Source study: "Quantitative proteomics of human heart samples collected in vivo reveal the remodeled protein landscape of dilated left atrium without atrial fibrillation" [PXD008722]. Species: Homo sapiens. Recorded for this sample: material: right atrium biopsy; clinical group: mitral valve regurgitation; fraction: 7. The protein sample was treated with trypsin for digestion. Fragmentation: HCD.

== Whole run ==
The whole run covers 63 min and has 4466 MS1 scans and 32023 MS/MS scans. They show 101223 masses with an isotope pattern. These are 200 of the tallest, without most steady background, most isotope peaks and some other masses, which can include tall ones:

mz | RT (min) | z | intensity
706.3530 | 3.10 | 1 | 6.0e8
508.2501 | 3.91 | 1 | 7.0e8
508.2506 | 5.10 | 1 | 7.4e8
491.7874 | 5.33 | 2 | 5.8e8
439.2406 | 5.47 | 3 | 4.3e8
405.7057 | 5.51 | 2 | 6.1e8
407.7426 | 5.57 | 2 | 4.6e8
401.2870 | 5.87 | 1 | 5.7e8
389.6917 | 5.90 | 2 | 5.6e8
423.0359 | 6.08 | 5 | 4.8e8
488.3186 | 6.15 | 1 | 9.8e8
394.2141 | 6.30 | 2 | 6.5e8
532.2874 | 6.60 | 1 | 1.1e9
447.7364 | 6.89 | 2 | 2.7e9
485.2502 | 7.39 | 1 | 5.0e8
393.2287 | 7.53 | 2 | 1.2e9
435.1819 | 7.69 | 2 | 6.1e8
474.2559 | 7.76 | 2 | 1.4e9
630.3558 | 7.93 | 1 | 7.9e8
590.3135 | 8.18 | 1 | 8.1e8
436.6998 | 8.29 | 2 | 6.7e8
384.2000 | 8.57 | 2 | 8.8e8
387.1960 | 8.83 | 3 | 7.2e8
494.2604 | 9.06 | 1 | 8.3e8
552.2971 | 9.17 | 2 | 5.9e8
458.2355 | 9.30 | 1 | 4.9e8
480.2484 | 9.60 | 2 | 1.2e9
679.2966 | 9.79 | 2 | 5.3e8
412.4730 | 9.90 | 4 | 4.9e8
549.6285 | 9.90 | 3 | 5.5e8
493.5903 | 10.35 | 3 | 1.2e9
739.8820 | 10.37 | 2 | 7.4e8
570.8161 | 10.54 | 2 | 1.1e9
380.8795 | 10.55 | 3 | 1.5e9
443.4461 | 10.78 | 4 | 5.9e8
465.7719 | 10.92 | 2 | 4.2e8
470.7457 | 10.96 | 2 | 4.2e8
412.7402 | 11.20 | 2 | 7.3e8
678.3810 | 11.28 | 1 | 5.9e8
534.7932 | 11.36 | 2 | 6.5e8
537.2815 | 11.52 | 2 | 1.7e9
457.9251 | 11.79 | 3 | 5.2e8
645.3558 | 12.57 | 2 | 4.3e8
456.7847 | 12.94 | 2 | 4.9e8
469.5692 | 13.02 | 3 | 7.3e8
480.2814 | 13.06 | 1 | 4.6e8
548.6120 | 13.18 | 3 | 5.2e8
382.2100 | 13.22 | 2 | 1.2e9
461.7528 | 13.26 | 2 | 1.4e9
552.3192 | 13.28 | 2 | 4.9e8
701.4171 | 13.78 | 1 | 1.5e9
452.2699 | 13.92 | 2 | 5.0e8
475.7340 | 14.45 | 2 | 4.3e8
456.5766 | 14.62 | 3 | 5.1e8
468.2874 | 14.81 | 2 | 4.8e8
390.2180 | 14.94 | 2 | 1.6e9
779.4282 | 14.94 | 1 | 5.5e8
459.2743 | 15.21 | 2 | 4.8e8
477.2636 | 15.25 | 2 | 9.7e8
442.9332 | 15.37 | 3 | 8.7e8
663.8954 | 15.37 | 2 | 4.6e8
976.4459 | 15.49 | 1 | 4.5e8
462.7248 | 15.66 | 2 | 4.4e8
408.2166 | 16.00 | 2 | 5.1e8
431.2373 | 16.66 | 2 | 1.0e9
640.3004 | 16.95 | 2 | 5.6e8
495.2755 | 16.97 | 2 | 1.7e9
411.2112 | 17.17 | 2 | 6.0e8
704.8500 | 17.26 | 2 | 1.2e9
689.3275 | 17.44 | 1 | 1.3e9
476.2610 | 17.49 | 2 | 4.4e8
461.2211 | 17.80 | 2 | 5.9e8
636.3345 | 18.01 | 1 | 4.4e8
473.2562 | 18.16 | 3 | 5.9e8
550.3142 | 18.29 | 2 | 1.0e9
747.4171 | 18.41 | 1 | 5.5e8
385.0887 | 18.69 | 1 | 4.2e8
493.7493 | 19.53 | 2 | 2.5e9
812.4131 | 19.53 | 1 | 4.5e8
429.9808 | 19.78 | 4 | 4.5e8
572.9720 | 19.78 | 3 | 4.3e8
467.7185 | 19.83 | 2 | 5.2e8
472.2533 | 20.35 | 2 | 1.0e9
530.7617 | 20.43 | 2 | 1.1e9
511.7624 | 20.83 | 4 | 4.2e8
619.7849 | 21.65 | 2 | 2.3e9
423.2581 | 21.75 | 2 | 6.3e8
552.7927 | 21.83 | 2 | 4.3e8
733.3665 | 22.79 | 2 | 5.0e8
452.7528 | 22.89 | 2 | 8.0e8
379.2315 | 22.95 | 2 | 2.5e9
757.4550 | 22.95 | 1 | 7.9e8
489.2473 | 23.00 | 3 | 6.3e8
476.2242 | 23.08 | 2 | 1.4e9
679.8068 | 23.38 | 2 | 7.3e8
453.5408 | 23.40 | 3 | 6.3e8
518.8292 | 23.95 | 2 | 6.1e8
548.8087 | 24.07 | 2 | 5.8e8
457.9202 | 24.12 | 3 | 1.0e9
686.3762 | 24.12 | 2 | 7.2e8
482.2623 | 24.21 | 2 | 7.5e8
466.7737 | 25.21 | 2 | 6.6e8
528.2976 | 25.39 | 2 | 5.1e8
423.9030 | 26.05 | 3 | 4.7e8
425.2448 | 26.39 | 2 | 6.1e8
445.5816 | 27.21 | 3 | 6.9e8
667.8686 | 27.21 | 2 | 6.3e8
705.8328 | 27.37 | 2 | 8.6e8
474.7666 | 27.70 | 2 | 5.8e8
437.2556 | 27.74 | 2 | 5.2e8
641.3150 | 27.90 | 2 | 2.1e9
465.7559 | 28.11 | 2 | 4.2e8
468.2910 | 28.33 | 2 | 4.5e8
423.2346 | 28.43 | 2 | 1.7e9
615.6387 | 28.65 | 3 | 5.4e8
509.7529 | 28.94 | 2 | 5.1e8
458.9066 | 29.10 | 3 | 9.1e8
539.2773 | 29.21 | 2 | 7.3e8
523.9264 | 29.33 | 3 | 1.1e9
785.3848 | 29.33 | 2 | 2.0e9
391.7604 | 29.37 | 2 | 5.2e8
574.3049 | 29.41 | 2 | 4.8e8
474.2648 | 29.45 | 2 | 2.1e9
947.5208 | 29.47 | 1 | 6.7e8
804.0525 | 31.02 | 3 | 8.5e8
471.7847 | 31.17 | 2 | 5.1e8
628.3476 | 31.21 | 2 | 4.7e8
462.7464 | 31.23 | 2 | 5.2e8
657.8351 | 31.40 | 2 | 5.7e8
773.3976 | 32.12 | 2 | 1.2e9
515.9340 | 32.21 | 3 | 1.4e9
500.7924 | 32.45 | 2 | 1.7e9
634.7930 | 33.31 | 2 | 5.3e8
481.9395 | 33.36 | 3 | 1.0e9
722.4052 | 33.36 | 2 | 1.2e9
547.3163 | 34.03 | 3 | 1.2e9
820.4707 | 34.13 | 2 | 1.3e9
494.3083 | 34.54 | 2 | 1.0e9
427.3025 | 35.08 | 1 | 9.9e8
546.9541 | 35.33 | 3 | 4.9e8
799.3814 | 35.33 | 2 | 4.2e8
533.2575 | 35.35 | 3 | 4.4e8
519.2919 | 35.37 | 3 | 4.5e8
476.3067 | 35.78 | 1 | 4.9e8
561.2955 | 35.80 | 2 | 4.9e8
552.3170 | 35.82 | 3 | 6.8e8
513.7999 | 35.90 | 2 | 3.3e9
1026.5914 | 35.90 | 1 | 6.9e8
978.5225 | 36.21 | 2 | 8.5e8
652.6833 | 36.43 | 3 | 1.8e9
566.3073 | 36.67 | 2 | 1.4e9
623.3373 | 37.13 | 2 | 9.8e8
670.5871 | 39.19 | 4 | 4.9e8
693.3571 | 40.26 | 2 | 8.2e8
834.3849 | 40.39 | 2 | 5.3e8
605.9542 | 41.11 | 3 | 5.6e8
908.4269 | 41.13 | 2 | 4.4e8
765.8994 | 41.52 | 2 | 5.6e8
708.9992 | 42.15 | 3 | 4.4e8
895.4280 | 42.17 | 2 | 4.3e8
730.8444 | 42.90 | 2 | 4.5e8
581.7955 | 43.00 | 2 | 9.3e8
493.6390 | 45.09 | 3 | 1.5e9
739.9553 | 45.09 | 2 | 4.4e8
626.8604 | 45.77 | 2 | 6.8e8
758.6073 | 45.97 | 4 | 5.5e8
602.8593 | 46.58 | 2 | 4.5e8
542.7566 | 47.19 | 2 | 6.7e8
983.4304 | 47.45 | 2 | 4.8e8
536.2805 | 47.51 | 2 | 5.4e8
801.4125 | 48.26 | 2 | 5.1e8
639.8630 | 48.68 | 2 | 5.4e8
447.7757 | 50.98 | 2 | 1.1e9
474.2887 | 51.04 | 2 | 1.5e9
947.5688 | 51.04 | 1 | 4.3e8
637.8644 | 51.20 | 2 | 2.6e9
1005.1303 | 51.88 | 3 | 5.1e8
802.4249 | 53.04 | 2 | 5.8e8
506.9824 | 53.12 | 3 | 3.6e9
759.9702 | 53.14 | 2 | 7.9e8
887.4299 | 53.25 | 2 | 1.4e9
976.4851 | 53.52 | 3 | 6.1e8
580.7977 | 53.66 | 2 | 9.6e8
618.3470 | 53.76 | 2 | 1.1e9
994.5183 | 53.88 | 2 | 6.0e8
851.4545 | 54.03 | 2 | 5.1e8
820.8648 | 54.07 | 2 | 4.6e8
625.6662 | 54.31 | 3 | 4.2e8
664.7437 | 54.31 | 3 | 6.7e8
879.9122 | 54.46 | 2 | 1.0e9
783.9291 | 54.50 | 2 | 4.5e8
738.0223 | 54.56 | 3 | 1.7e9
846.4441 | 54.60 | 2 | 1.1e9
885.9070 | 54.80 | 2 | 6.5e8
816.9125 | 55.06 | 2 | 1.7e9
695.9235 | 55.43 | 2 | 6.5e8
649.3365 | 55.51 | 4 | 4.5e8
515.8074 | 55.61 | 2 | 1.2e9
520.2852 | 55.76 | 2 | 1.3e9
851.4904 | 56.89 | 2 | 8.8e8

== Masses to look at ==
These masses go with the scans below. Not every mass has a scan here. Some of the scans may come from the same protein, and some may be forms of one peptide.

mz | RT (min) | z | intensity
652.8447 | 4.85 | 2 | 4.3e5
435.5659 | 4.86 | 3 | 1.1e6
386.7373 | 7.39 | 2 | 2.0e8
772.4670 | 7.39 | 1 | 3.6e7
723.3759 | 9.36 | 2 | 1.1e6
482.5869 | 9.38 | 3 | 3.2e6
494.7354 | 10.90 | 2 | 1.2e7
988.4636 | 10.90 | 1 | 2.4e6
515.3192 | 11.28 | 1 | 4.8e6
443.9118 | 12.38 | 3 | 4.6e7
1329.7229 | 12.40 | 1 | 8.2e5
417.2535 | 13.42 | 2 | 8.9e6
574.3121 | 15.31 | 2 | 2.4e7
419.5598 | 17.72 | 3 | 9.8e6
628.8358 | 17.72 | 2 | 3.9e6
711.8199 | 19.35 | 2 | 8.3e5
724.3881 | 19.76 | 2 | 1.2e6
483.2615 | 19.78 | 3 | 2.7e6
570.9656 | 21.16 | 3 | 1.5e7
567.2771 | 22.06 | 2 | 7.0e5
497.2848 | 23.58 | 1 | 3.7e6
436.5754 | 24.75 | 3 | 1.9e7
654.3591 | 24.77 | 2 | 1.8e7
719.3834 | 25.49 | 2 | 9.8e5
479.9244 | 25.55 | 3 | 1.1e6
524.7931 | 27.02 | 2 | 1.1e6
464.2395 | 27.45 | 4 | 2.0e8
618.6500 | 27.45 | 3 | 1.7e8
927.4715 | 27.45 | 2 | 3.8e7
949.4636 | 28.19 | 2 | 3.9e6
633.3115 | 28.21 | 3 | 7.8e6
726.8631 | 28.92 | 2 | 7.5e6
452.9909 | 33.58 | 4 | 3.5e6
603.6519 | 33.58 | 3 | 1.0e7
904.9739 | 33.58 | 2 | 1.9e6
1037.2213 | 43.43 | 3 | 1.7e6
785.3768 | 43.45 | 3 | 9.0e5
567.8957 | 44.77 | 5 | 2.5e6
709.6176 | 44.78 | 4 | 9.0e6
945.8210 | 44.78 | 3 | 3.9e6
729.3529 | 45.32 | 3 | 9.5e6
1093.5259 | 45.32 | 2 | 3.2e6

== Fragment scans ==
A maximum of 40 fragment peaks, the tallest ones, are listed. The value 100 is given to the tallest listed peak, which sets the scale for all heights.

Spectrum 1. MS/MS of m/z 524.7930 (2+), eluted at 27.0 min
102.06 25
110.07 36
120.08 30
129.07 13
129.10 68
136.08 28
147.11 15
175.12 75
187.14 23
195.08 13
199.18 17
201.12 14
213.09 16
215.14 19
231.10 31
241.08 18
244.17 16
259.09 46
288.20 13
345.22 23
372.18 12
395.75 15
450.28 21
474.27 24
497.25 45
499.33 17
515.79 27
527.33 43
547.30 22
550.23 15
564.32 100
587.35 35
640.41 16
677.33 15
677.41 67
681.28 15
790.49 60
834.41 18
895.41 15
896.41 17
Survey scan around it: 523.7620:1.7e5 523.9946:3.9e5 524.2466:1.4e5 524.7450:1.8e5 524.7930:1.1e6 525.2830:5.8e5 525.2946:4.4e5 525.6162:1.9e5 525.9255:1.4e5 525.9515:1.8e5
Best hit: EELINFKR
ID confidence: very strong, 99%
Protein: Sorting nexin-5 (SNX5, Q9Y5X3)
Peak labels: 175.12 is y1 +R | 450.28 is y3 +FK | 564.32 is y4 +N | 677.41 is y5 +I | 790.49 is y6 +L | 395.75 is y6++ | 259.09 is b2 +EE | 372.18 is b3 +L | 547.30 is y4-NH3 | 241.08 is b2-H2O | 102.06 is a1 | 231.10 is a2 | 515.79 is parent-H2O++ | 120.08 is imm F

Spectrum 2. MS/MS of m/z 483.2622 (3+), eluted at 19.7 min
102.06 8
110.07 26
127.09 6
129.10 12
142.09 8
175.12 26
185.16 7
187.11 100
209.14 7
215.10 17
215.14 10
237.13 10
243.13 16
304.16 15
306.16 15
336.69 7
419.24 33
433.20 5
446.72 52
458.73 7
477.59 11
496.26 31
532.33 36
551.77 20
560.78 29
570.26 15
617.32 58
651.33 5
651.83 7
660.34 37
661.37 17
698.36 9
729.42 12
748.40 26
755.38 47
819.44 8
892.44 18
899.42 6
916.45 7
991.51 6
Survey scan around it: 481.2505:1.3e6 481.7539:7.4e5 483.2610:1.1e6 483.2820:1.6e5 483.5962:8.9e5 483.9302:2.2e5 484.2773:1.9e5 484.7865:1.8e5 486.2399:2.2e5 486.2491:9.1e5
Best hit: KNRETASELLMR
ID confidence: very strong, 99%
Protein: Spectrin beta chain, non-erythrocytic 1 (SPTBN1, Q01082)
Peak labels: 175.12 is y1 +R | 306.16 is y2 +M | 419.24 is y3 +L | 532.33 is y4 +L | 661.37 is y5 +E | 748.40 is y6 +S | 819.44 is y7 +A | 660.34 is y11++ | 916.45 is b8 | 458.73 is b8++ | 651.33 is y11-H2O++ | 651.83 is y11-NH3++ | 899.42 is b8-NH3 | 477.59 is parent-NH3+++ | 102.06 is imm E

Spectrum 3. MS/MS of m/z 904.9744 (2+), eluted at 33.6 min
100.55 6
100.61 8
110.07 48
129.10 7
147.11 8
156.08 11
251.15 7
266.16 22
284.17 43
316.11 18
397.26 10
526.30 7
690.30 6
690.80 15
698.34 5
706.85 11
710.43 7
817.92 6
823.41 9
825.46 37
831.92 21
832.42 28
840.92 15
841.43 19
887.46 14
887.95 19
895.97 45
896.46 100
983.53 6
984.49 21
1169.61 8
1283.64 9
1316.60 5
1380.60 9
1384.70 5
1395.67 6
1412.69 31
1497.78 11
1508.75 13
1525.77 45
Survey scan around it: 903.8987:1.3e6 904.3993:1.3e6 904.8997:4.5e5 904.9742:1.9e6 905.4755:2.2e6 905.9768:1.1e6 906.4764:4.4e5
Best hit: QRLQALDTGWNELHK
ID confidence: very strong, 99%
Protein: Spectrin beta chain, non-erythrocytic 1 (SPTBN1, Q01082)
Peak labels: 147.11 is y1 +K | 284.17 is y2 +H | 397.26 is y3 +L | 984.49 is y8 | 526.30 is b4 | 710.43 is b6 +AL | 825.46 is b7 +D | 983.53 is b9 +TG | 1169.61 is b10 +W | 1283.64 is b11 +N | 1412.69 is b12 +E | 706.85 is b12++ | 1525.77 is b13 +L | 831.92 is b14++ +H | 129.10 is y1-H2O | 266.16 is y2-H2O | 1395.67 is b12-NH3 | 698.34 is b12-NH3++ | 1508.75 is b13-NH3 | 823.41 is b14-NH3++ | 1384.70 is a12 | 1497.78 is a13 | 895.97 is parent-H2O++ | 896.46 is parent-NH3++ | 251.15 is internal-LH | 110.07 is imm H | 832.42 is b14++ 13C

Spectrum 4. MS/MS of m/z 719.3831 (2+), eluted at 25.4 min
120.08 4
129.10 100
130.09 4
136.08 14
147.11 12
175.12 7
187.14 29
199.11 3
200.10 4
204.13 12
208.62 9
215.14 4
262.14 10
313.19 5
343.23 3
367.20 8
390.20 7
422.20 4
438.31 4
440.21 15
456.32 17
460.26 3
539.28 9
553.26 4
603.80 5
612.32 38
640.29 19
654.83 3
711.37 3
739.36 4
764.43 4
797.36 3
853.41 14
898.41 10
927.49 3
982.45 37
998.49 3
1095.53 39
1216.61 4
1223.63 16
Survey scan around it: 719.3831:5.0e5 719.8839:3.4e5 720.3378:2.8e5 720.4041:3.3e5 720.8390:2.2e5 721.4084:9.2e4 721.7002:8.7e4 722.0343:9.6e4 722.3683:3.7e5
Best hit: TLKIENVSYQDK
ID confidence: very strong, 99%
Protein: Neural cell adhesion molecule L1-like protein (CHL1, O00533)
Peak labels: 147.11 is y1 +K | 262.14 is y2 +D | 390.20 is y3 +Q | 553.26 is y4 +Y | 640.29 is y5 +S | 739.36 is y6 +V | 853.41 is y7 +N | 982.45 is y8 +E | 1095.53 is y9 +I | 1223.63 is y10 +K | 612.32 is y10++ | 215.14 is b2 +TL | 343.23 is b3 +K | 456.32 is b4 +I | 129.10 is y1-H2O | 130.09 is y1-NH3 | 603.80 is y10-NH3++ | 438.31 is b4-H2O | 187.14 is a2 | 136.08 is imm Y

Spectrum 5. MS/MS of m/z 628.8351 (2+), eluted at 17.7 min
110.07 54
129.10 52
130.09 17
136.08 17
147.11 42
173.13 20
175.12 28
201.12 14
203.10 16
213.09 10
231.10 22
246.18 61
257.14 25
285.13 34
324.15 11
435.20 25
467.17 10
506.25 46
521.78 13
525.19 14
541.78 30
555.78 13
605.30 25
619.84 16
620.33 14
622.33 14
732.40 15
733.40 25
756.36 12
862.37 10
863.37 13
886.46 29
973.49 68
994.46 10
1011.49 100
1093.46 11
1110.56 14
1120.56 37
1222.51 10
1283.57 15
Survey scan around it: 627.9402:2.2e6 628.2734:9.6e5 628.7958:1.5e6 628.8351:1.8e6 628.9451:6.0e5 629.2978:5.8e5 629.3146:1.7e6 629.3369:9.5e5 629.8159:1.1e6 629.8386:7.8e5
Best hit: RYDGLKYDVK
ID confidence: very strong, 99%
Protein: Translin (TSN, Q15631)
Peak labels: 147.11 is y1 +K | 246.18 is y2 +V | 435.20 is b3 +RYD | 605.30 is b5 +GL | 733.40 is b6 +K | 1011.49 is b8 +YD | 506.25 is b8++ | 1110.56 is b9 +V | 555.78 is b9++ | 129.10 is y1-H2O | 130.09 is y1-NH3 | 994.46 is b8-NH3 | 620.33 is parent-NH3++ | 136.08 is imm Y

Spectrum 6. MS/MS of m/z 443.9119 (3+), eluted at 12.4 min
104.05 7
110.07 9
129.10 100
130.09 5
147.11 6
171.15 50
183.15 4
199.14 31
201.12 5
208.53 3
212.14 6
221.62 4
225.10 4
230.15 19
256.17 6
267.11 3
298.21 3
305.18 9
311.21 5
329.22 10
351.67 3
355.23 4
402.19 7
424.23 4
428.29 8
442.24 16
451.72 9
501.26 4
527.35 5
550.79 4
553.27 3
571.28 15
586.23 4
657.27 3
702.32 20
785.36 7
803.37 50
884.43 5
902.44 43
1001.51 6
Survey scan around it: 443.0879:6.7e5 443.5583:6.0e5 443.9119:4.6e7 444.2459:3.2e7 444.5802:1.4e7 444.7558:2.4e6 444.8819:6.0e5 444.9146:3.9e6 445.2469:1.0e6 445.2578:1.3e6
Best hit: TKVVVTMEHSAK
ID confidence: very strong, 99%
Protein: Succinyl-CoA:3-ketoacid coenzyme A transferase 1, mitochondrial (OXCT1, P55809)
Peak labels: 147.11 is y1 +K | 305.18 is y3 +SA | 442.24 is y4 +H | 221.62 is y4++ | 571.28 is y5 +E | 702.32 is y6 +M | 351.67 is y6++ | 803.37 is y7 +T | 402.19 is y7++ | 902.44 is y8 +V | 451.72 is y8++ | 1001.51 is y9 +V | 501.26 is y9++ | 550.79 is y10++ +V | 230.15 is b2 +TK | 329.22 is b3 +V | 428.29 is b4 +V | 527.35 is b5 +V | 129.10 is y1-H2O | 130.09 is y1-NH3 | 201.12 is y2-NH3 | 424.23 is y4-H2O | 553.27 is y5-H2O | 785.36 is y7-H2O | 884.43 is y8-H2O | 212.14 is b2-H2O | 311.21 is b3-H2O | 171.15 is internal-VV-CO | 199.14 is internal-VV | 225.10 is internal-HS | 267.11 is internal-EH | 298.21 is internal-VVV | 104.05 is imm M | 110.07 is imm H

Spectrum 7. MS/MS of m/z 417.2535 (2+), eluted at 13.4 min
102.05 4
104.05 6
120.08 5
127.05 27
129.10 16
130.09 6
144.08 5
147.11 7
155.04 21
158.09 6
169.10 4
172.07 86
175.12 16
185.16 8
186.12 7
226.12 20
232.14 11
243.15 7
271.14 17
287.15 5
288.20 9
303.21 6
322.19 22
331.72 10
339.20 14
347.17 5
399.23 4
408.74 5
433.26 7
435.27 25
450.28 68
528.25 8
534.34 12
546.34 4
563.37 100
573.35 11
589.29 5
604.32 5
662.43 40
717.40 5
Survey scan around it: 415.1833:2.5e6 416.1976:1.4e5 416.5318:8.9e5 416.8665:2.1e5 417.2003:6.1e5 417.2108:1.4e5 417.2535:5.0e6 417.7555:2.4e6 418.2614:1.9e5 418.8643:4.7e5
Best hit: NGVRFLK
ID confidence: very weak, 25%
Other possibilities: something unlisted, moderate, 75%
Protein: Centrosomal protein of 126 kDa (CEP126, Q9P2H0), if the peptide is right
Peak labels: 147.11 is y1 +K | 563.37 is y4 +RFL | 662.43 is y5 +V | 331.72 is y5++ | 172.07 is b2 +NG | 271.14 is b3 +V | 129.10 is y1-H2O | 130.09 is y1-NH3 | 546.34 is y4-NH3 | 155.04 is b2-NH3 | 144.08 is a2 | 243.15 is a3 | 408.74 is parent-NH3++ | 120.08 is imm F

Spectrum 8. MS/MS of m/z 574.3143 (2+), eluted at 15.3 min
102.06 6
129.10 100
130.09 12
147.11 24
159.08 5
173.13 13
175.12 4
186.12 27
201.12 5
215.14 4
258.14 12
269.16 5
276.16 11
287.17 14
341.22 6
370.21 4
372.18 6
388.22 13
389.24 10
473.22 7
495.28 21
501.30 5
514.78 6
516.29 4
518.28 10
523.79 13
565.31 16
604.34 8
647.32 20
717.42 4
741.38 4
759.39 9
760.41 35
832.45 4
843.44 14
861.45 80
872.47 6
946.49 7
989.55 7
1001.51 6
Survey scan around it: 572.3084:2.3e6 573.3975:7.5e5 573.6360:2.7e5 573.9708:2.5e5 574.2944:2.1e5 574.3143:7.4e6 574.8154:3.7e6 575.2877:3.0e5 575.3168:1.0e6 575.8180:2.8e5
Best hit: TGKTIEELEK
ID confidence: very strong, 99%
Protein: Glycerol-3-phosphate dehydrogenase 1-like protein (GPD1L, Q8N335)
Peak labels: 147.11 is y1 +K | 276.16 is y2 +E | 389.24 is y3 +L | 518.28 is y4 +E | 647.32 is y5 +E | 760.41 is y6 +I | 861.45 is y7 +T | 989.55 is y8 +K | 495.28 is y8++ | 523.79 is y9++ +G | 159.08 is b2 +TG | 287.17 is b3 +K | 388.22 is b4 +T | 501.30 is b5 +I | 759.39 is b7 +EE | 872.47 is b8 +L | 1001.51 is b9 +E | 129.10 is y1-H2O | 130.09 is y1-NH3 | 258.14 is y2-H2O | 843.44 is y7-H2O | 514.78 is y9-H2O++ | 269.16 is b3-H2O | 370.21 is b4-H2O | 741.38 is b7-H2O | 565.31 is parent-H2O++ | 186.12 is internal-GK | 215.14 is internal-TI | 372.18 is internal-IEE | 473.22 is internal-TIEE | 102.06 is imm E
Probably co-isolated: SLNDITAKER/2 at m/z 573.81, with 175.12 is y1 | 201.12 is b2 | 604.34 is y5 | 717.42 is y6 | 832.45 is y7 | 946.49 is y8

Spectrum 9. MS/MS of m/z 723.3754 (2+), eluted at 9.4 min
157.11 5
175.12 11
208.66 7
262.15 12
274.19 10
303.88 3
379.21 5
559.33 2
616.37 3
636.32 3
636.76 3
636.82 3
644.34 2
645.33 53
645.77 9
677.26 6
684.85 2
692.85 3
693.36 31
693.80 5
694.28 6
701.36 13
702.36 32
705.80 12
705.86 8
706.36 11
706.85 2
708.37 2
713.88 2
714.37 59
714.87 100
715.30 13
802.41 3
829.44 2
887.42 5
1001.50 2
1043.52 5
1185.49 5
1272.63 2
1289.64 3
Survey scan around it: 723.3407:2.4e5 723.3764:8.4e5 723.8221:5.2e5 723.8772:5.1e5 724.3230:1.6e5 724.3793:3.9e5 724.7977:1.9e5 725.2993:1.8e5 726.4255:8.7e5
Best hit: RGITSENEREVR
ID confidence: very strong, 99%
Protein: Wolframin (WFS1, O76024)
Peak labels: 175.12 is y1 +R | 274.19 is y2 +V | 559.33 is y4 +RE | 802.41 is y6 +NE | 1289.64 is y11 | 645.33 is y11++ | 644.34 is b6 | 887.42 is b8 +NE | 1043.52 is b9 +R | 636.32 is b11++ +EV | 157.11 is y1-H2O | 1272.63 is y11-NH3 | 636.82 is y11-NH3++ | 714.37 is parent-H2O++ | 714.87 is parent-NH3++

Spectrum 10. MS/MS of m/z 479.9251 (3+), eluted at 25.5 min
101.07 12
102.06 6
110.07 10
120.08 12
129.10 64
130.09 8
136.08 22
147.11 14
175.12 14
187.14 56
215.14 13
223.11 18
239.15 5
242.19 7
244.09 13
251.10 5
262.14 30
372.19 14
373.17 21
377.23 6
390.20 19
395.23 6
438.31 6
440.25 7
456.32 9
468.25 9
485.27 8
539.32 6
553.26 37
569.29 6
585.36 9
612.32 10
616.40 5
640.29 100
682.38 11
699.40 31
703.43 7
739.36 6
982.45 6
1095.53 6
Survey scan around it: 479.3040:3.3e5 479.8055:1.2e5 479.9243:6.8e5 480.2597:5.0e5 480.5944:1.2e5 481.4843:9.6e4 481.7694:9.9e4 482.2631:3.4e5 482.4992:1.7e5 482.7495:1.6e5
The same neutral mass as scan 4, in a different charge state and at about the same time. Shared peaks include that scan's y2, y3, y4, y5, y6, y8, y9 and y10++.
Best hit: TLKIENVSYQDK
ID confidence: very strong, 99%
Protein: Neural cell adhesion molecule L1-like protein (CHL1, O00533)
Peak labels: 147.11 is y1 +K | 262.14 is y2 +D | 390.20 is y3 +Q | 553.26 is y4 +Y | 640.29 is y5 +S | 739.36 is y6 +V | 982.45 is y8 +EN | 1095.53 is y9 +I | 612.32 is y10++ +K | 215.14 is b2 +TL | 456.32 is b4 +KI | 585.36 is b5 +E | 699.40 is b6 +N | 129.10 is y1-H2O | 130.09 is y1-NH3 | 372.19 is y3-H2O | 373.17 is y3-NH3 | 438.31 is b4-H2O | 682.38 is b6-NH3 | 187.14 is a2 | 223.11 is internal-SY-CO | 242.19 is internal-LK | 244.09 is internal-EN | 251.10 is internal-SY | 485.27 is internal-KIEN | 101.07 is imm Q | 102.06 is imm E | 136.08 is imm Y

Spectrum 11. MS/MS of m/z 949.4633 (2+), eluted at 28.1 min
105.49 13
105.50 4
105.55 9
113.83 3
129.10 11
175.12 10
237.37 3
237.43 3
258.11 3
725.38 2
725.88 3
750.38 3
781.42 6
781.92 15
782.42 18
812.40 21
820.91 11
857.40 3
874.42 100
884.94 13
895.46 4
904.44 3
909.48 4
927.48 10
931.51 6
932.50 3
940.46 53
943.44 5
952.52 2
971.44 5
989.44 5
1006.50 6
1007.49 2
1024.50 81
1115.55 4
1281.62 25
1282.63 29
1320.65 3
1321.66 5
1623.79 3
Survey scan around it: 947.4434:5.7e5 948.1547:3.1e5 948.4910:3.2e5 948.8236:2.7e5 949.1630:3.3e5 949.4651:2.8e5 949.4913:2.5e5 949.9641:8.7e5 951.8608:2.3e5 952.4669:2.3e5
Best hit: EQPPSLTRN[Deamidated]GPLSC[Carbamidomethyl]GQR
ID confidence: strong, 90%
Protein: Coagulation factor XII (F12, P00748)
Peak labels: 175.12 is y1 +R | 874.42 is y8 | 989.44 is y9 +N[Deamidated] | 820.91 is y15++ | 884.94 is y16++ +Q | 258.11 is b2 +EQ | 909.48 is b8 | 1024.50 is b9 +N[Deamidated] | 857.40 is y8-NH3 | 971.44 is y9-H2O | 1623.79 is y15-NH3 | 812.40 is y15-NH3++ | 1006.50 is b9-H2O | 940.46 is parent-H2O++

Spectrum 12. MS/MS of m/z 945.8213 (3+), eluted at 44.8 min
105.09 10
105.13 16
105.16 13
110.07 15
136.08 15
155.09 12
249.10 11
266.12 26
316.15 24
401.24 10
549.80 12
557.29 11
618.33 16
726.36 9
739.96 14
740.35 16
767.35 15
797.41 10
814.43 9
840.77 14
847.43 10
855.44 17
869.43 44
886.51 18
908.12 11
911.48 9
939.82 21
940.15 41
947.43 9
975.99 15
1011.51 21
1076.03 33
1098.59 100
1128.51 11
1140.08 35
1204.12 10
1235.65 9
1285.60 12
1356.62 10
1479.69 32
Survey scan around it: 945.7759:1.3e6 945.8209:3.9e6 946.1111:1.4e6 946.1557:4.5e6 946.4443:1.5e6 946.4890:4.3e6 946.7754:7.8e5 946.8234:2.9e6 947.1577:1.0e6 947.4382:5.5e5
Best hit: LSDLQKEAEKLESEHPDQAQAILSR
ID confidence: very strong, 99%
Protein: Spectrin beta chain, non-erythrocytic 1 (SPTBN1, Q01082)
Peak labels: 886.51 is y8 | 1098.59 is y10 +PD | 549.80 is y10++ | 1235.65 is y11 +H | 618.33 is y11++ | 726.36 is y13++ +SE | 847.43 is y15++ +LE | 911.48 is y16++ +K | 975.99 is y17++ +E | 1011.51 is y18++ +A | 1076.03 is y19++ +E | 1140.08 is y20++ +K | 1204.12 is y21++ +Q | 840.77 is y22+++ +L | 908.12 is y24+++ +SD | 316.15 is b3 +LSD | 557.29 is b5 +LQ | 814.43 is b7 +KE | 869.43 is b15++ | 797.41 is b7-NH3 | 939.82 is parent-H2O+++ | 940.15 is parent-NH3+++ | 110.07 is imm H

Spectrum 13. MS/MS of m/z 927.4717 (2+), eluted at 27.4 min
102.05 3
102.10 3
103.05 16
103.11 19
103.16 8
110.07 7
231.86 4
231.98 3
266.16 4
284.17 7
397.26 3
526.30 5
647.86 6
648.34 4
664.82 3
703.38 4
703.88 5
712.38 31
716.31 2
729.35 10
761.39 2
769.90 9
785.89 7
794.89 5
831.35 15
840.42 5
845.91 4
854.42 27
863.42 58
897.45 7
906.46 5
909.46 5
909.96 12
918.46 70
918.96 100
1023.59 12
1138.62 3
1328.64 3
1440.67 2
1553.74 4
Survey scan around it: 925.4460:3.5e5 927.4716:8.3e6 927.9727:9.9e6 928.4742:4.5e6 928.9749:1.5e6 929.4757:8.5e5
Best hit: VSEDERDRVLEELHK
ID confidence: very strong, 99%
Protein: Isoform 6 of Tropomyosin alpha-1 chain (TPM1, P09493-6)
Peak labels: 284.17 is y2 +HK | 397.26 is y3 +L | 526.30 is y4 +E | 1023.59 is y8 | 1138.62 is y9 +D | 647.86 is y10++ +R | 712.38 is y11++ +E | 769.90 is y12++ +D | 716.31 is b6 | 831.35 is b7 +D | 1328.64 is b11 | 664.82 is b11++ | 729.35 is b12++ +E | 785.89 is b13++ +L | 854.42 is b14++ +H | 266.16 is y2-H2O | 703.38 is y11-H2O++ | 703.88 is y11-NH3++ | 761.39 is y12-NH3++ | 1440.67 is b12-NH3 | 1553.74 is b13-NH3 | 845.91 is b14-NH3++ | 918.46 is parent-H2O++ | 918.96 is parent-NH3++ | 110.07 is imm H

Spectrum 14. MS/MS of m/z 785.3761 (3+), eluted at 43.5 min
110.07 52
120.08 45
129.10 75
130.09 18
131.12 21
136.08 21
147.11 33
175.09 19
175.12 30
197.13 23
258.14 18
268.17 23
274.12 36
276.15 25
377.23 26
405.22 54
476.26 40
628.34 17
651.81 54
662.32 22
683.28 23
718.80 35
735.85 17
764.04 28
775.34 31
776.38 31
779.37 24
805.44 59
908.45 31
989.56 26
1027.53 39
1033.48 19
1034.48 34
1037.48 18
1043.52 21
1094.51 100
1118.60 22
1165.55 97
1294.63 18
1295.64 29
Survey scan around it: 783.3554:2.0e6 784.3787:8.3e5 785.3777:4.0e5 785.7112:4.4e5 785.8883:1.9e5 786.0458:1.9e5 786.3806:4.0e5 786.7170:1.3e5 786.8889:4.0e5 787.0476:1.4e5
Best hit: KGDTFSC[Carbamidomethyl]M[Oxidation]VGHEALPLAFTQ[Deamidated]K
ID confidence: strong, 90%
Protein: Immunoglobulin heavy constant alpha 1 (IGHA1, P01876)
Peak labels: 147.11 is y1 +K | 276.15 is y2 +Q[Deamidated] | 805.44 is y7 | 989.56 is y9 +AL | 1118.60 is y10 +E | 628.34 is y11++ +H | 683.28 is b12++ | 718.80 is b13++ +A | 775.34 is b14++ +L | 129.10 is y1-H2O | 130.09 is y1-NH3 | 258.14 is y2-H2O | 764.04 is parent-CH4SO+++ | 779.37 is parent-H2O+++ | 110.07 is imm H | 120.08 is imm F

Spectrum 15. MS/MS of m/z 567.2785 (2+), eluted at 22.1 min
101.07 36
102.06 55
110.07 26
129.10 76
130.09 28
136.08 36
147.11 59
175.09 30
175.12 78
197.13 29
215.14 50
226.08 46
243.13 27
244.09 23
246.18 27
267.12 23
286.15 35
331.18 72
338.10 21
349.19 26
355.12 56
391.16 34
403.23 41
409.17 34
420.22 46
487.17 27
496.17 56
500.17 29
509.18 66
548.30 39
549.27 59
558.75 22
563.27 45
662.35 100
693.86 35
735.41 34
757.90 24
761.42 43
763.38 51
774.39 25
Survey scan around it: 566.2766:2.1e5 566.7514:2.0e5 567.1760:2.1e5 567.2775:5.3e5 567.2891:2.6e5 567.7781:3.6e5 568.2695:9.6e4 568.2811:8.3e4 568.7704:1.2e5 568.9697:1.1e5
Best hit: ENEVLEAW[Oxidation]K
ID confidence: strong, 90%
Protein: Spectrin beta chain, non-erythrocytic 1 (SPTBN1, Q01082)
Peak labels: 147.11 is y1 +K | 349.19 is y2 +W[Oxidation] | 420.22 is y3 +A | 549.27 is y4 +E | 662.35 is y5 +L | 761.42 is y6 +V | 244.09 is b2 +EN | 129.10 is y1-H2O | 130.09 is y1-NH3 | 331.18 is y2-H2O | 226.08 is b2-H2O | 355.12 is b3-H2O | 102.06 is a1

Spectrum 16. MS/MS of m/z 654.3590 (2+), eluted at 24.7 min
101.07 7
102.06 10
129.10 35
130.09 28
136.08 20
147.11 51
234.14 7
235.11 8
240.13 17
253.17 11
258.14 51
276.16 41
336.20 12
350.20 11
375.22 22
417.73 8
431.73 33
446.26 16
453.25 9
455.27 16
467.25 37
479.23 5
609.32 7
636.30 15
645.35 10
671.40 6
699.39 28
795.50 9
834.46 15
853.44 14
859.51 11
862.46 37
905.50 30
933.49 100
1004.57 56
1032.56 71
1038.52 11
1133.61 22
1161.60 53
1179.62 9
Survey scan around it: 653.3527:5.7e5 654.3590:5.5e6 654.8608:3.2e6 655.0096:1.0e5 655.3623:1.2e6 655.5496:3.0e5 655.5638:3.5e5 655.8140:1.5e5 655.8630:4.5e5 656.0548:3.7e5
Best hit: LRGQPFYAVEK
ID confidence: very strong, 99%
Protein: Lipoma-preferred partner (LPP, Q93052)
Peak labels: 147.11 is y1 +K | 276.16 is y2 +E | 375.22 is y3 +V | 446.26 is y4 +A | 609.32 is y5 +Y | 853.44 is y7 +PF | 1038.52 is y9 +GQ | 455.27 is b4 | 699.39 is b6 +PF | 350.20 is b6++ | 862.46 is b7 +Y | 431.73 is b7++ | 933.49 is b8 +A | 467.25 is b8++ | 1032.56 is b9 +V | 1161.60 is b10 +E | 129.10 is y1-H2O | 130.09 is y1-NH3 | 258.14 is y2-H2O | 253.17 is b2-NH3 | 671.40 is a6 | 834.46 is a7 | 905.50 is a8 | 1004.57 is a9 | 1133.61 is a10 | 645.35 is parent-H2O++ | 235.11 is internal-YA | 479.23 is internal-PFYA | 101.07 is imm Q | 102.06 is imm E | 136.08 is imm Y

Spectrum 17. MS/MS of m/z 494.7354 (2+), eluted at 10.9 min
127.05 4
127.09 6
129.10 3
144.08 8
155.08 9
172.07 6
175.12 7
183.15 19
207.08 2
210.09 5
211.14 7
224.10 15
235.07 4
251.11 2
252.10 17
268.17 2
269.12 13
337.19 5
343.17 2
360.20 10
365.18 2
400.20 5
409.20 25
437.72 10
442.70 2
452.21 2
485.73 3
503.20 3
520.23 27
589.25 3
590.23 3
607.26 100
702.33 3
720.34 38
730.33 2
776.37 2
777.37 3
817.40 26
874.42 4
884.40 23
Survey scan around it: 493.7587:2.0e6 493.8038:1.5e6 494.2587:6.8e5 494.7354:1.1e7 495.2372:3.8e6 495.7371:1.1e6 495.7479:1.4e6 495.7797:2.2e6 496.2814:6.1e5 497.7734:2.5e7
Best hit: NGPLSC[Carbamidomethyl]GQR
ID confidence: very strong, 99%
Protein: Coagulation factor XII (F12, P00748)
Peak labels: 175.12 is y1 +R | 360.20 is y3 +GQ | 520.23 is y4 +C[Carbamidomethyl] | 607.26 is y5 +S | 720.34 is y6 +L | 817.40 is y7 +P | 409.20 is y7++ | 874.42 is y8 +G | 437.72 is y8++ | 172.07 is b2 +NG | 269.12 is b3 +P | 343.17 is y3-NH3 | 503.20 is y4-NH3 | 589.25 is y5-H2O | 590.23 is y5-NH3 | 702.33 is y6-H2O | 400.20 is y7-H2O++ | 251.11 is b3-H2O | 252.10 is b3-NH3 | 365.18 is b4-NH3 | 452.21 is b5-NH3 | 144.08 is a2 | 485.73 is parent-H2O++ | 127.09 is internal-GP-CO | 155.08 is internal-GP | 183.15 is internal-PL-CO | 211.14 is internal-PL | 268.17 is internal-GPL

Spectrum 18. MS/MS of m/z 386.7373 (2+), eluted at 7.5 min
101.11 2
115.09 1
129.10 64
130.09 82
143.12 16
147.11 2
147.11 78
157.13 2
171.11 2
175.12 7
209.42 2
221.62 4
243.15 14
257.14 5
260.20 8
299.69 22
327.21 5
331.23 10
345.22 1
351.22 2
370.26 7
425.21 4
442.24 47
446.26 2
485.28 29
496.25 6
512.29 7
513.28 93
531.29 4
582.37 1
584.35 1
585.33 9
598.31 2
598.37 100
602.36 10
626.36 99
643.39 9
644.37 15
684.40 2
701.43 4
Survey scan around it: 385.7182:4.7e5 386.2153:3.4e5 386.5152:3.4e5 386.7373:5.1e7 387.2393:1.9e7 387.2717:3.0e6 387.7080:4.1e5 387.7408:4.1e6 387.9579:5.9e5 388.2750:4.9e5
Best hit: AVRDALK
ID confidence: very strong, 99%
Protein: ATP synthase F(1) complex subunit epsilon, mitochondrial (ATP5F1E, P56381)
Peak labels: 147.11 is y1 +K | 260.20 is y2 +L | 331.23 is y3 +A | 446.26 is y4 +D | 602.36 is y5 +R | 701.43 is y6 +V | 351.22 is y6++ | 171.11 is b2 +AV | 327.21 is b3 +R | 442.24 is b4 +D | 221.62 is b4++ | 513.28 is b5 +A | 257.14 is b5++ | 626.36 is b6 +L | 129.10 is y1-H2O | 130.09 is y1-NH3 | 584.35 is y5-H2O | 585.33 is y5-NH3 | 684.40 is y6-NH3 | 425.21 is b4-NH3 | 496.25 is b5-NH3 | 143.12 is a2 | 485.28 is a5 | 598.37 is a6 | 101.11 is imm K

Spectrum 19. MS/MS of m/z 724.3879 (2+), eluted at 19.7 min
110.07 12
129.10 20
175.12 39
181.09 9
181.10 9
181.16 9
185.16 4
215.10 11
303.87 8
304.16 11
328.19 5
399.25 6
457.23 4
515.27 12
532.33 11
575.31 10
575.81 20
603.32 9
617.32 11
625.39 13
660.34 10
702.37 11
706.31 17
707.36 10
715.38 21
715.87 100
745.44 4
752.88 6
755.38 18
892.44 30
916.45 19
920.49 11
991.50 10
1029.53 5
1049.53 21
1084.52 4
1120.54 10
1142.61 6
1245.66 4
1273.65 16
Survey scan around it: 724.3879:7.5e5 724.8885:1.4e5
The same neutral mass as scan 2, in a different charge state and at about the same time. Shared peaks include that scan's b8, y1, y4 and y11++.
Best hit: KNRETASELLMR
ID confidence: very strong, 99%
Protein: Spectrin beta chain, non-erythrocytic 1 (SPTBN1, Q01082)
Peak labels: 175.12 is y1 +R | 532.33 is y4 +LLM | 920.49 is y8 | 1049.53 is y9 +E | 603.32 is y10++ +R | 660.34 is y11++ +N | 399.25 is b3 +KNR | 916.45 is b8 | 1029.53 is b9 +L | 515.27 is b9++ | 1142.61 is b10 +L | 1273.65 is b11 +M | 1245.66 is a11 | 715.38 is parent-H2O++ | 715.87 is parent-NH3++

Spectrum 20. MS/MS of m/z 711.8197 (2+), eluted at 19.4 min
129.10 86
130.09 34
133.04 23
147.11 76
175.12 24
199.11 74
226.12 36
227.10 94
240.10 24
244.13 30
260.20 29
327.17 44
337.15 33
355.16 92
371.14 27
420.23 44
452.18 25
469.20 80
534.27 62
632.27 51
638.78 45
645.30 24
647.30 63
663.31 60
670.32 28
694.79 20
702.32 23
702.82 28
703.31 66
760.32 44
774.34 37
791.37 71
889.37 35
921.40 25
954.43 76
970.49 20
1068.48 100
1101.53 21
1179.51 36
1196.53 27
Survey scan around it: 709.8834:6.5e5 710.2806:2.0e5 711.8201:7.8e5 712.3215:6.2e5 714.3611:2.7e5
Best hit: unknown

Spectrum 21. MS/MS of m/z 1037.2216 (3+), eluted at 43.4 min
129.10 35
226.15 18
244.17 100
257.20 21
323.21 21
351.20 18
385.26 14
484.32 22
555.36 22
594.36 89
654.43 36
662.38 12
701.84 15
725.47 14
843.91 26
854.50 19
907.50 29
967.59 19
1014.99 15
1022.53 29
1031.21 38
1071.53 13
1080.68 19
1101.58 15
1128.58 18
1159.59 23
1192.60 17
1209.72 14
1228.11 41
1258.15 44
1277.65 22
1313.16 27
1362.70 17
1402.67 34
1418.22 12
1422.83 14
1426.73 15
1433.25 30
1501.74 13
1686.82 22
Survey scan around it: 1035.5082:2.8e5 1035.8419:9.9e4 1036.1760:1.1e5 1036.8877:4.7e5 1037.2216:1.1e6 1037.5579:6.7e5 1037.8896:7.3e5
Best hit: KKQVAVAELLENVGQVNEHDGGAQPGPVPK via the M+1 peak
ID confidence: very strong, 99%
Protein: Wolframin (WFS1, O76024)
Peak labels: 244.17 is y2 +PK | 594.36 is y6 | 907.50 is y10 | 1022.53 is y11 +D | 1159.59 is y12 +H | 1402.67 is y14 +NE | 701.84 is y14++ | 1501.74 is y15 +V | 1686.82 is y17 +GQ | 843.91 is y17++ | 1014.99 is y20++ +ENV | 1071.53 is y21++ +L | 1192.60 is y23++ +EL | 1228.11 is y24++ +A | 1277.65 is y25++ +V | 1313.16 is y26++ +A | 1362.70 is y27++ +V | 1426.73 is y28++ +Q | 257.20 is b2 +KK | 129.10 is b2++ | 385.26 is b3 +Q | 484.32 is b4 +V | 555.36 is b5 +A | 654.43 is b6 +V | 725.47 is b7 +A | 854.50 is b8 +E | 967.59 is b9 +L | 1080.68 is b10 +L | 1209.72 is b11 +E | 662.38 is b12++ +N | 1422.83 is b13 +V | 1101.58 is b20++ | 1258.15 is b24++ | 1433.25 is b28++ | 226.15 is y2-H2O | 1418.22 is y28-NH3++ | 1031.21 is parent-NH3+++ | 351.20 is internal-PGPV

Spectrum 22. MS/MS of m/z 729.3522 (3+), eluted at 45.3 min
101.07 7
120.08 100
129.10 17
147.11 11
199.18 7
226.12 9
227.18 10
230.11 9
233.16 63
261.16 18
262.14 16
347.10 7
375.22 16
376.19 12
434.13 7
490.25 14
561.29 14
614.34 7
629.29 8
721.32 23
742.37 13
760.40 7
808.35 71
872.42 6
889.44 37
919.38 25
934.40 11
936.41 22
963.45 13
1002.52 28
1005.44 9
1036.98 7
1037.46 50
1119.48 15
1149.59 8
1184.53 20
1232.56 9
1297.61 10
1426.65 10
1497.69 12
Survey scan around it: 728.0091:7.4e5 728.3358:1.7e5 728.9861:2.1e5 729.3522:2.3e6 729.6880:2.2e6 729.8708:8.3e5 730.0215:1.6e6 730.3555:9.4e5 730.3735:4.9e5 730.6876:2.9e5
Best hit: LFDANKAELFTQSC[Carbamidomethyl]ADLDK
ID confidence: very strong, 99%
Protein: Spectrin beta chain, non-erythrocytic 1 (SPTBN1, Q01082)
Peak labels: 147.11 is y1 +K | 262.14 is y2 +D | 375.22 is y3 +L | 490.25 is y4 +D | 561.29 is y5 +A | 721.32 is y6 +C[Carbamidomethyl] | 808.35 is y7 +S | 936.41 is y8 +Q | 1037.46 is y9 +T | 1184.53 is y10 +F | 1297.61 is y11 +L | 1426.65 is y12 +E | 1497.69 is y13 +A | 963.45 is y17++ | 1036.98 is y18++ +F | 261.16 is b2 +LF | 376.19 is b3 +D | 760.40 is b7 | 889.44 is b8 +E | 1002.52 is b9 +L | 1149.59 is b10 +F | 129.10 is y1-H2O | 919.38 is y8-NH3 | 872.42 is b8-NH3 | 233.16 is a2 | 230.11 is internal-TQ | 347.10 is internal-C[Carbamidomethyl]AD | 434.13 is internal-SC[Carbamidomethyl]AD | 101.07 is imm Q | 120.08 is imm F

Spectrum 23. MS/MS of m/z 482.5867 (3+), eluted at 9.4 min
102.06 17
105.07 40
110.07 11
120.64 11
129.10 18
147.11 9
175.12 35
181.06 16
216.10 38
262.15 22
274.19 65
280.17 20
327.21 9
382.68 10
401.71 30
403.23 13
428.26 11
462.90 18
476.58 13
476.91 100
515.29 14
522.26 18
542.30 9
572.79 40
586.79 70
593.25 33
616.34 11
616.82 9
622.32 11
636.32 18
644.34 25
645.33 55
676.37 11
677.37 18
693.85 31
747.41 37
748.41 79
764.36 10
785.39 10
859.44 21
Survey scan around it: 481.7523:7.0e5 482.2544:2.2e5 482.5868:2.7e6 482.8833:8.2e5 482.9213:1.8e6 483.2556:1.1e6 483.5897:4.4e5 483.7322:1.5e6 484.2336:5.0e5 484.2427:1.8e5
Same neutral mass as scan 9, at another charge and at about the same time. The peaks in common include that scan's b6, b11++, y1, y2 and y11++.
Best hit: RGITSENEREVR
ID confidence: very strong, 99%
Protein: Wolframin (WFS1, O76024)
Peak labels: 175.12 is y1 +R | 274.19 is y2 +V | 403.23 is y3 +E | 280.17 is y4++ +R | 401.71 is y6++ +NE | 616.82 is y10++ | 645.33 is y11++ +G | 327.21 is b3 +RGI | 428.26 is b4 +T | 515.29 is b5 +S | 644.34 is b6 +E | 522.26 is b9++ +NER | 586.79 is b10++ +E | 636.32 is b11++ +V | 542.30 is y4-NH3 | 785.39 is y6-NH3 | 616.34 is a6 | 476.58 is parent-H2O+++ | 476.91 is parent-NH3+++ | 102.06 is imm E

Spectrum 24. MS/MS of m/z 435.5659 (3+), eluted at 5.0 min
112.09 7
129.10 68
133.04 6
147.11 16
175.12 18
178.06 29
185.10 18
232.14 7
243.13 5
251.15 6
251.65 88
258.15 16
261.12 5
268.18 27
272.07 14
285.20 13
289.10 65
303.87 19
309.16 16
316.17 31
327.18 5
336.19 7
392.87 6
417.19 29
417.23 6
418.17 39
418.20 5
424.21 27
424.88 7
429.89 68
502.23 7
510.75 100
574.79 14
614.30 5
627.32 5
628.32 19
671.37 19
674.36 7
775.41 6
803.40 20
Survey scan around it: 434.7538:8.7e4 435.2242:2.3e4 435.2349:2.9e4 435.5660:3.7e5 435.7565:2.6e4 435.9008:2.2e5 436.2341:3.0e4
Best hit: KRPYEENRGR
ID confidence: very strong, 99%
Protein: Heterogeneous nuclear ribonucleoprotein U-like protein 1 (HNRNPUL1, Q9BUJ2)
Peak labels: 175.12 is y1 +R | 232.14 is y2 +G | 251.65 is y4++ +NR | 316.17 is y5++ +E | 510.75 is y8++ +PYE | 392.87 is y9+++ +R | 285.20 is b2 +KR | 674.36 is b5 +PYE | 803.40 is b6 +E | 243.13 is y4-NH3++ | 614.30 is y5-NH3 | 502.23 is y8-NH3++ | 268.18 is b2-NH3 | 775.41 is a6 | 429.89 is parent-NH3+++ | 261.12 is internal-PY | 112.09 is imm R-NH3

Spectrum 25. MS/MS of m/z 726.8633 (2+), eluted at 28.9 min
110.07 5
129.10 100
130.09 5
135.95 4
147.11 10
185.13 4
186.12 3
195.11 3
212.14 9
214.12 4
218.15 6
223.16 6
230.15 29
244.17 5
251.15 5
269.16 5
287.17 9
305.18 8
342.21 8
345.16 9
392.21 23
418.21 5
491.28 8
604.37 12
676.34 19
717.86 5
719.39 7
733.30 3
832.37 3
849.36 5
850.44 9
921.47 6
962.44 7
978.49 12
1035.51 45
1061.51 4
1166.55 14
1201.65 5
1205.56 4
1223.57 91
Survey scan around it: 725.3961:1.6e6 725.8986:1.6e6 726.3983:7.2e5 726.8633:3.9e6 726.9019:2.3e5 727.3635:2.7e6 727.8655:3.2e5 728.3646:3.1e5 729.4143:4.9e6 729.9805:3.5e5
Best hit: GMGGAMDLVSSAKTK
ID confidence: weak, 60%
Other possibilities: something unlisted, weak, 40%
Protein: Succinyl-CoA:3-ketoacid coenzyme A transferase 1, mitochondrial (OXCT1, P55809), if the peptide is right
Peak labels: 147.11 is y1 +K | 733.30 is b8 | 832.37 is b9 +V | 1205.56 is b13 | 129.10 is y1-H2O | 130.09 is y1-NH3 | 230.15 is y2-H2O | 717.86 is parent-H2O++

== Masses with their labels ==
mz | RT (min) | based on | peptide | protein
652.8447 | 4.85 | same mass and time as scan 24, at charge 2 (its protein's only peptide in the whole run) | KRPYEENRGR | HNRNPUL1 (rests on one peptide)
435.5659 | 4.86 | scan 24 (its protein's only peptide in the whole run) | KRPYEENRGR | HNRNPUL1 (rests on one peptide)
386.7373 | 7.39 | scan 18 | AVRDALK | ATP5F1E
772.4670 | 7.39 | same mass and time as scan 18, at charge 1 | AVRDALK | ATP5F1E
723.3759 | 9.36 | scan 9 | RGITSENEREVR | WFS1
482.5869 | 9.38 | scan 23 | RGITSENEREVR | WFS1
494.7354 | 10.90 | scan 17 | NGPLSC[Carbamidomethyl]GQR | F12
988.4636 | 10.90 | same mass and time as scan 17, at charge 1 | NGPLSC[Carbamidomethyl]GQR | F12
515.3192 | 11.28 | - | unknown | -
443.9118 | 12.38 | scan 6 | TKVVVTMEHSAK | OXCT1
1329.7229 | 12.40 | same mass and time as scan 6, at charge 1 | TKVVVTMEHSAK | OXCT1
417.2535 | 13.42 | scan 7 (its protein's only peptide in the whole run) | NGVRFLK (only a guess) | CEP126, if the peptide is right (rests on one peptide)
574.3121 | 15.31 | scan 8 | TGKTIEELEK | GPD1L
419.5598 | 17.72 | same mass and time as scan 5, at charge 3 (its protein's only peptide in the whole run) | RYDGLKYDVK | TSN (rests on one peptide)
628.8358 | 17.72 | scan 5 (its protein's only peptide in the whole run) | RYDGLKYDVK | TSN (rests on one peptide)
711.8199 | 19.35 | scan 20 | unknown | -
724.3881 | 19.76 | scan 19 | KNRETASELLMR | SPTBN1
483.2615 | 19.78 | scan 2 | KNRETASELLMR | SPTBN1
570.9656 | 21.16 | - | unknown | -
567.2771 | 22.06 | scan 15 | ENEVLEAW[Oxidation]K | SPTBN1
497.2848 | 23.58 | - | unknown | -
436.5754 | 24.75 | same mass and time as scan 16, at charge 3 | LRGQPFYAVEK | LPP
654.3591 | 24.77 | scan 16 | LRGQPFYAVEK | LPP
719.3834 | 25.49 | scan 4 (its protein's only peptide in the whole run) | TLKIENVSYQDK | CHL1 (rests on one peptide)
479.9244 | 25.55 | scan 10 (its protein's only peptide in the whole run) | TLKIENVSYQDK | CHL1 (rests on one peptide)
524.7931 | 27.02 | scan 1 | EELINFKR | SNX5
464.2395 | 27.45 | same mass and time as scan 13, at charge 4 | VSEDERDRVLEELHK | TPM1
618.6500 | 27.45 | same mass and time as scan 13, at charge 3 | VSEDERDRVLEELHK | TPM1
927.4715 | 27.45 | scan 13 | VSEDERDRVLEELHK | TPM1
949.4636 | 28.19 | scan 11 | EQPPSLTRN[Deamidated]GPLSC[Carbamidomethyl]GQR | F12
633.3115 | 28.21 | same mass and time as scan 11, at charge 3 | EQPPSLTRN[Deamidated]GPLSC[Carbamidomethyl]GQR | F12
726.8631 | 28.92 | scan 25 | GMGGAMDLVSSAKTK (uncertain) | OXCT1, if the peptide is right
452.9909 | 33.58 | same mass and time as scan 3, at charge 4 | QRLQALDTGWNELHK | SPTBN1
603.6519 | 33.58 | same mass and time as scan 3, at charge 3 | QRLQALDTGWNELHK | SPTBN1
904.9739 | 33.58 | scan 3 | QRLQALDTGWNELHK | SPTBN1
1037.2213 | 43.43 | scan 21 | KKQVAVAELLENVGQVNEHDGGAQPGPVPK via the M+1 peak | WFS1
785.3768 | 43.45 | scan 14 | KGDTFSC[Carbamidomethyl]M[Oxidation]VGHEALPLAFTQ[Deamidated]K | IGHA1
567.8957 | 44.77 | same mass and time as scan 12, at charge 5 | LSDLQKEAEKLESEHPDQAQAILSR | SPTBN1
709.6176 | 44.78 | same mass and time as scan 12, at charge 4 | LSDLQKEAEKLESEHPDQAQAILSR | SPTBN1
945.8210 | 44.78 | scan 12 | LSDLQKEAEKLESEHPDQAQAILSR | SPTBN1
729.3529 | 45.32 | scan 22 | LFDANKAELFTQSC[Carbamidomethyl]ADLDK | SPTBN1
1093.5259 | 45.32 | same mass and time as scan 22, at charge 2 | LFDANKAELFTQSC[Carbamidomethyl]ADLDK | SPTBN1

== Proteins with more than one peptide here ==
- Scans 2, 3, 12, 15, 19 and 22: 5 peptides of Spectrin beta chain, non-erythrocytic 1 (SPTBN1, Q01082). These scans cover residues 1012-1036, 1142-1156, 1259-1270, 1376-1394 and 1886-1894 of its 2364 residues.
- Scans 9, 21 and 23: 2 peptides of Wolframin (WFS1, O76024). These scans cover residues 153-164 and 192-221 of its 890 residues.
- Scans 11 and 17: 2 peptides of Coagulation factor XII (F12, P00748). These scans cover residues 346-362 of its 615 residues.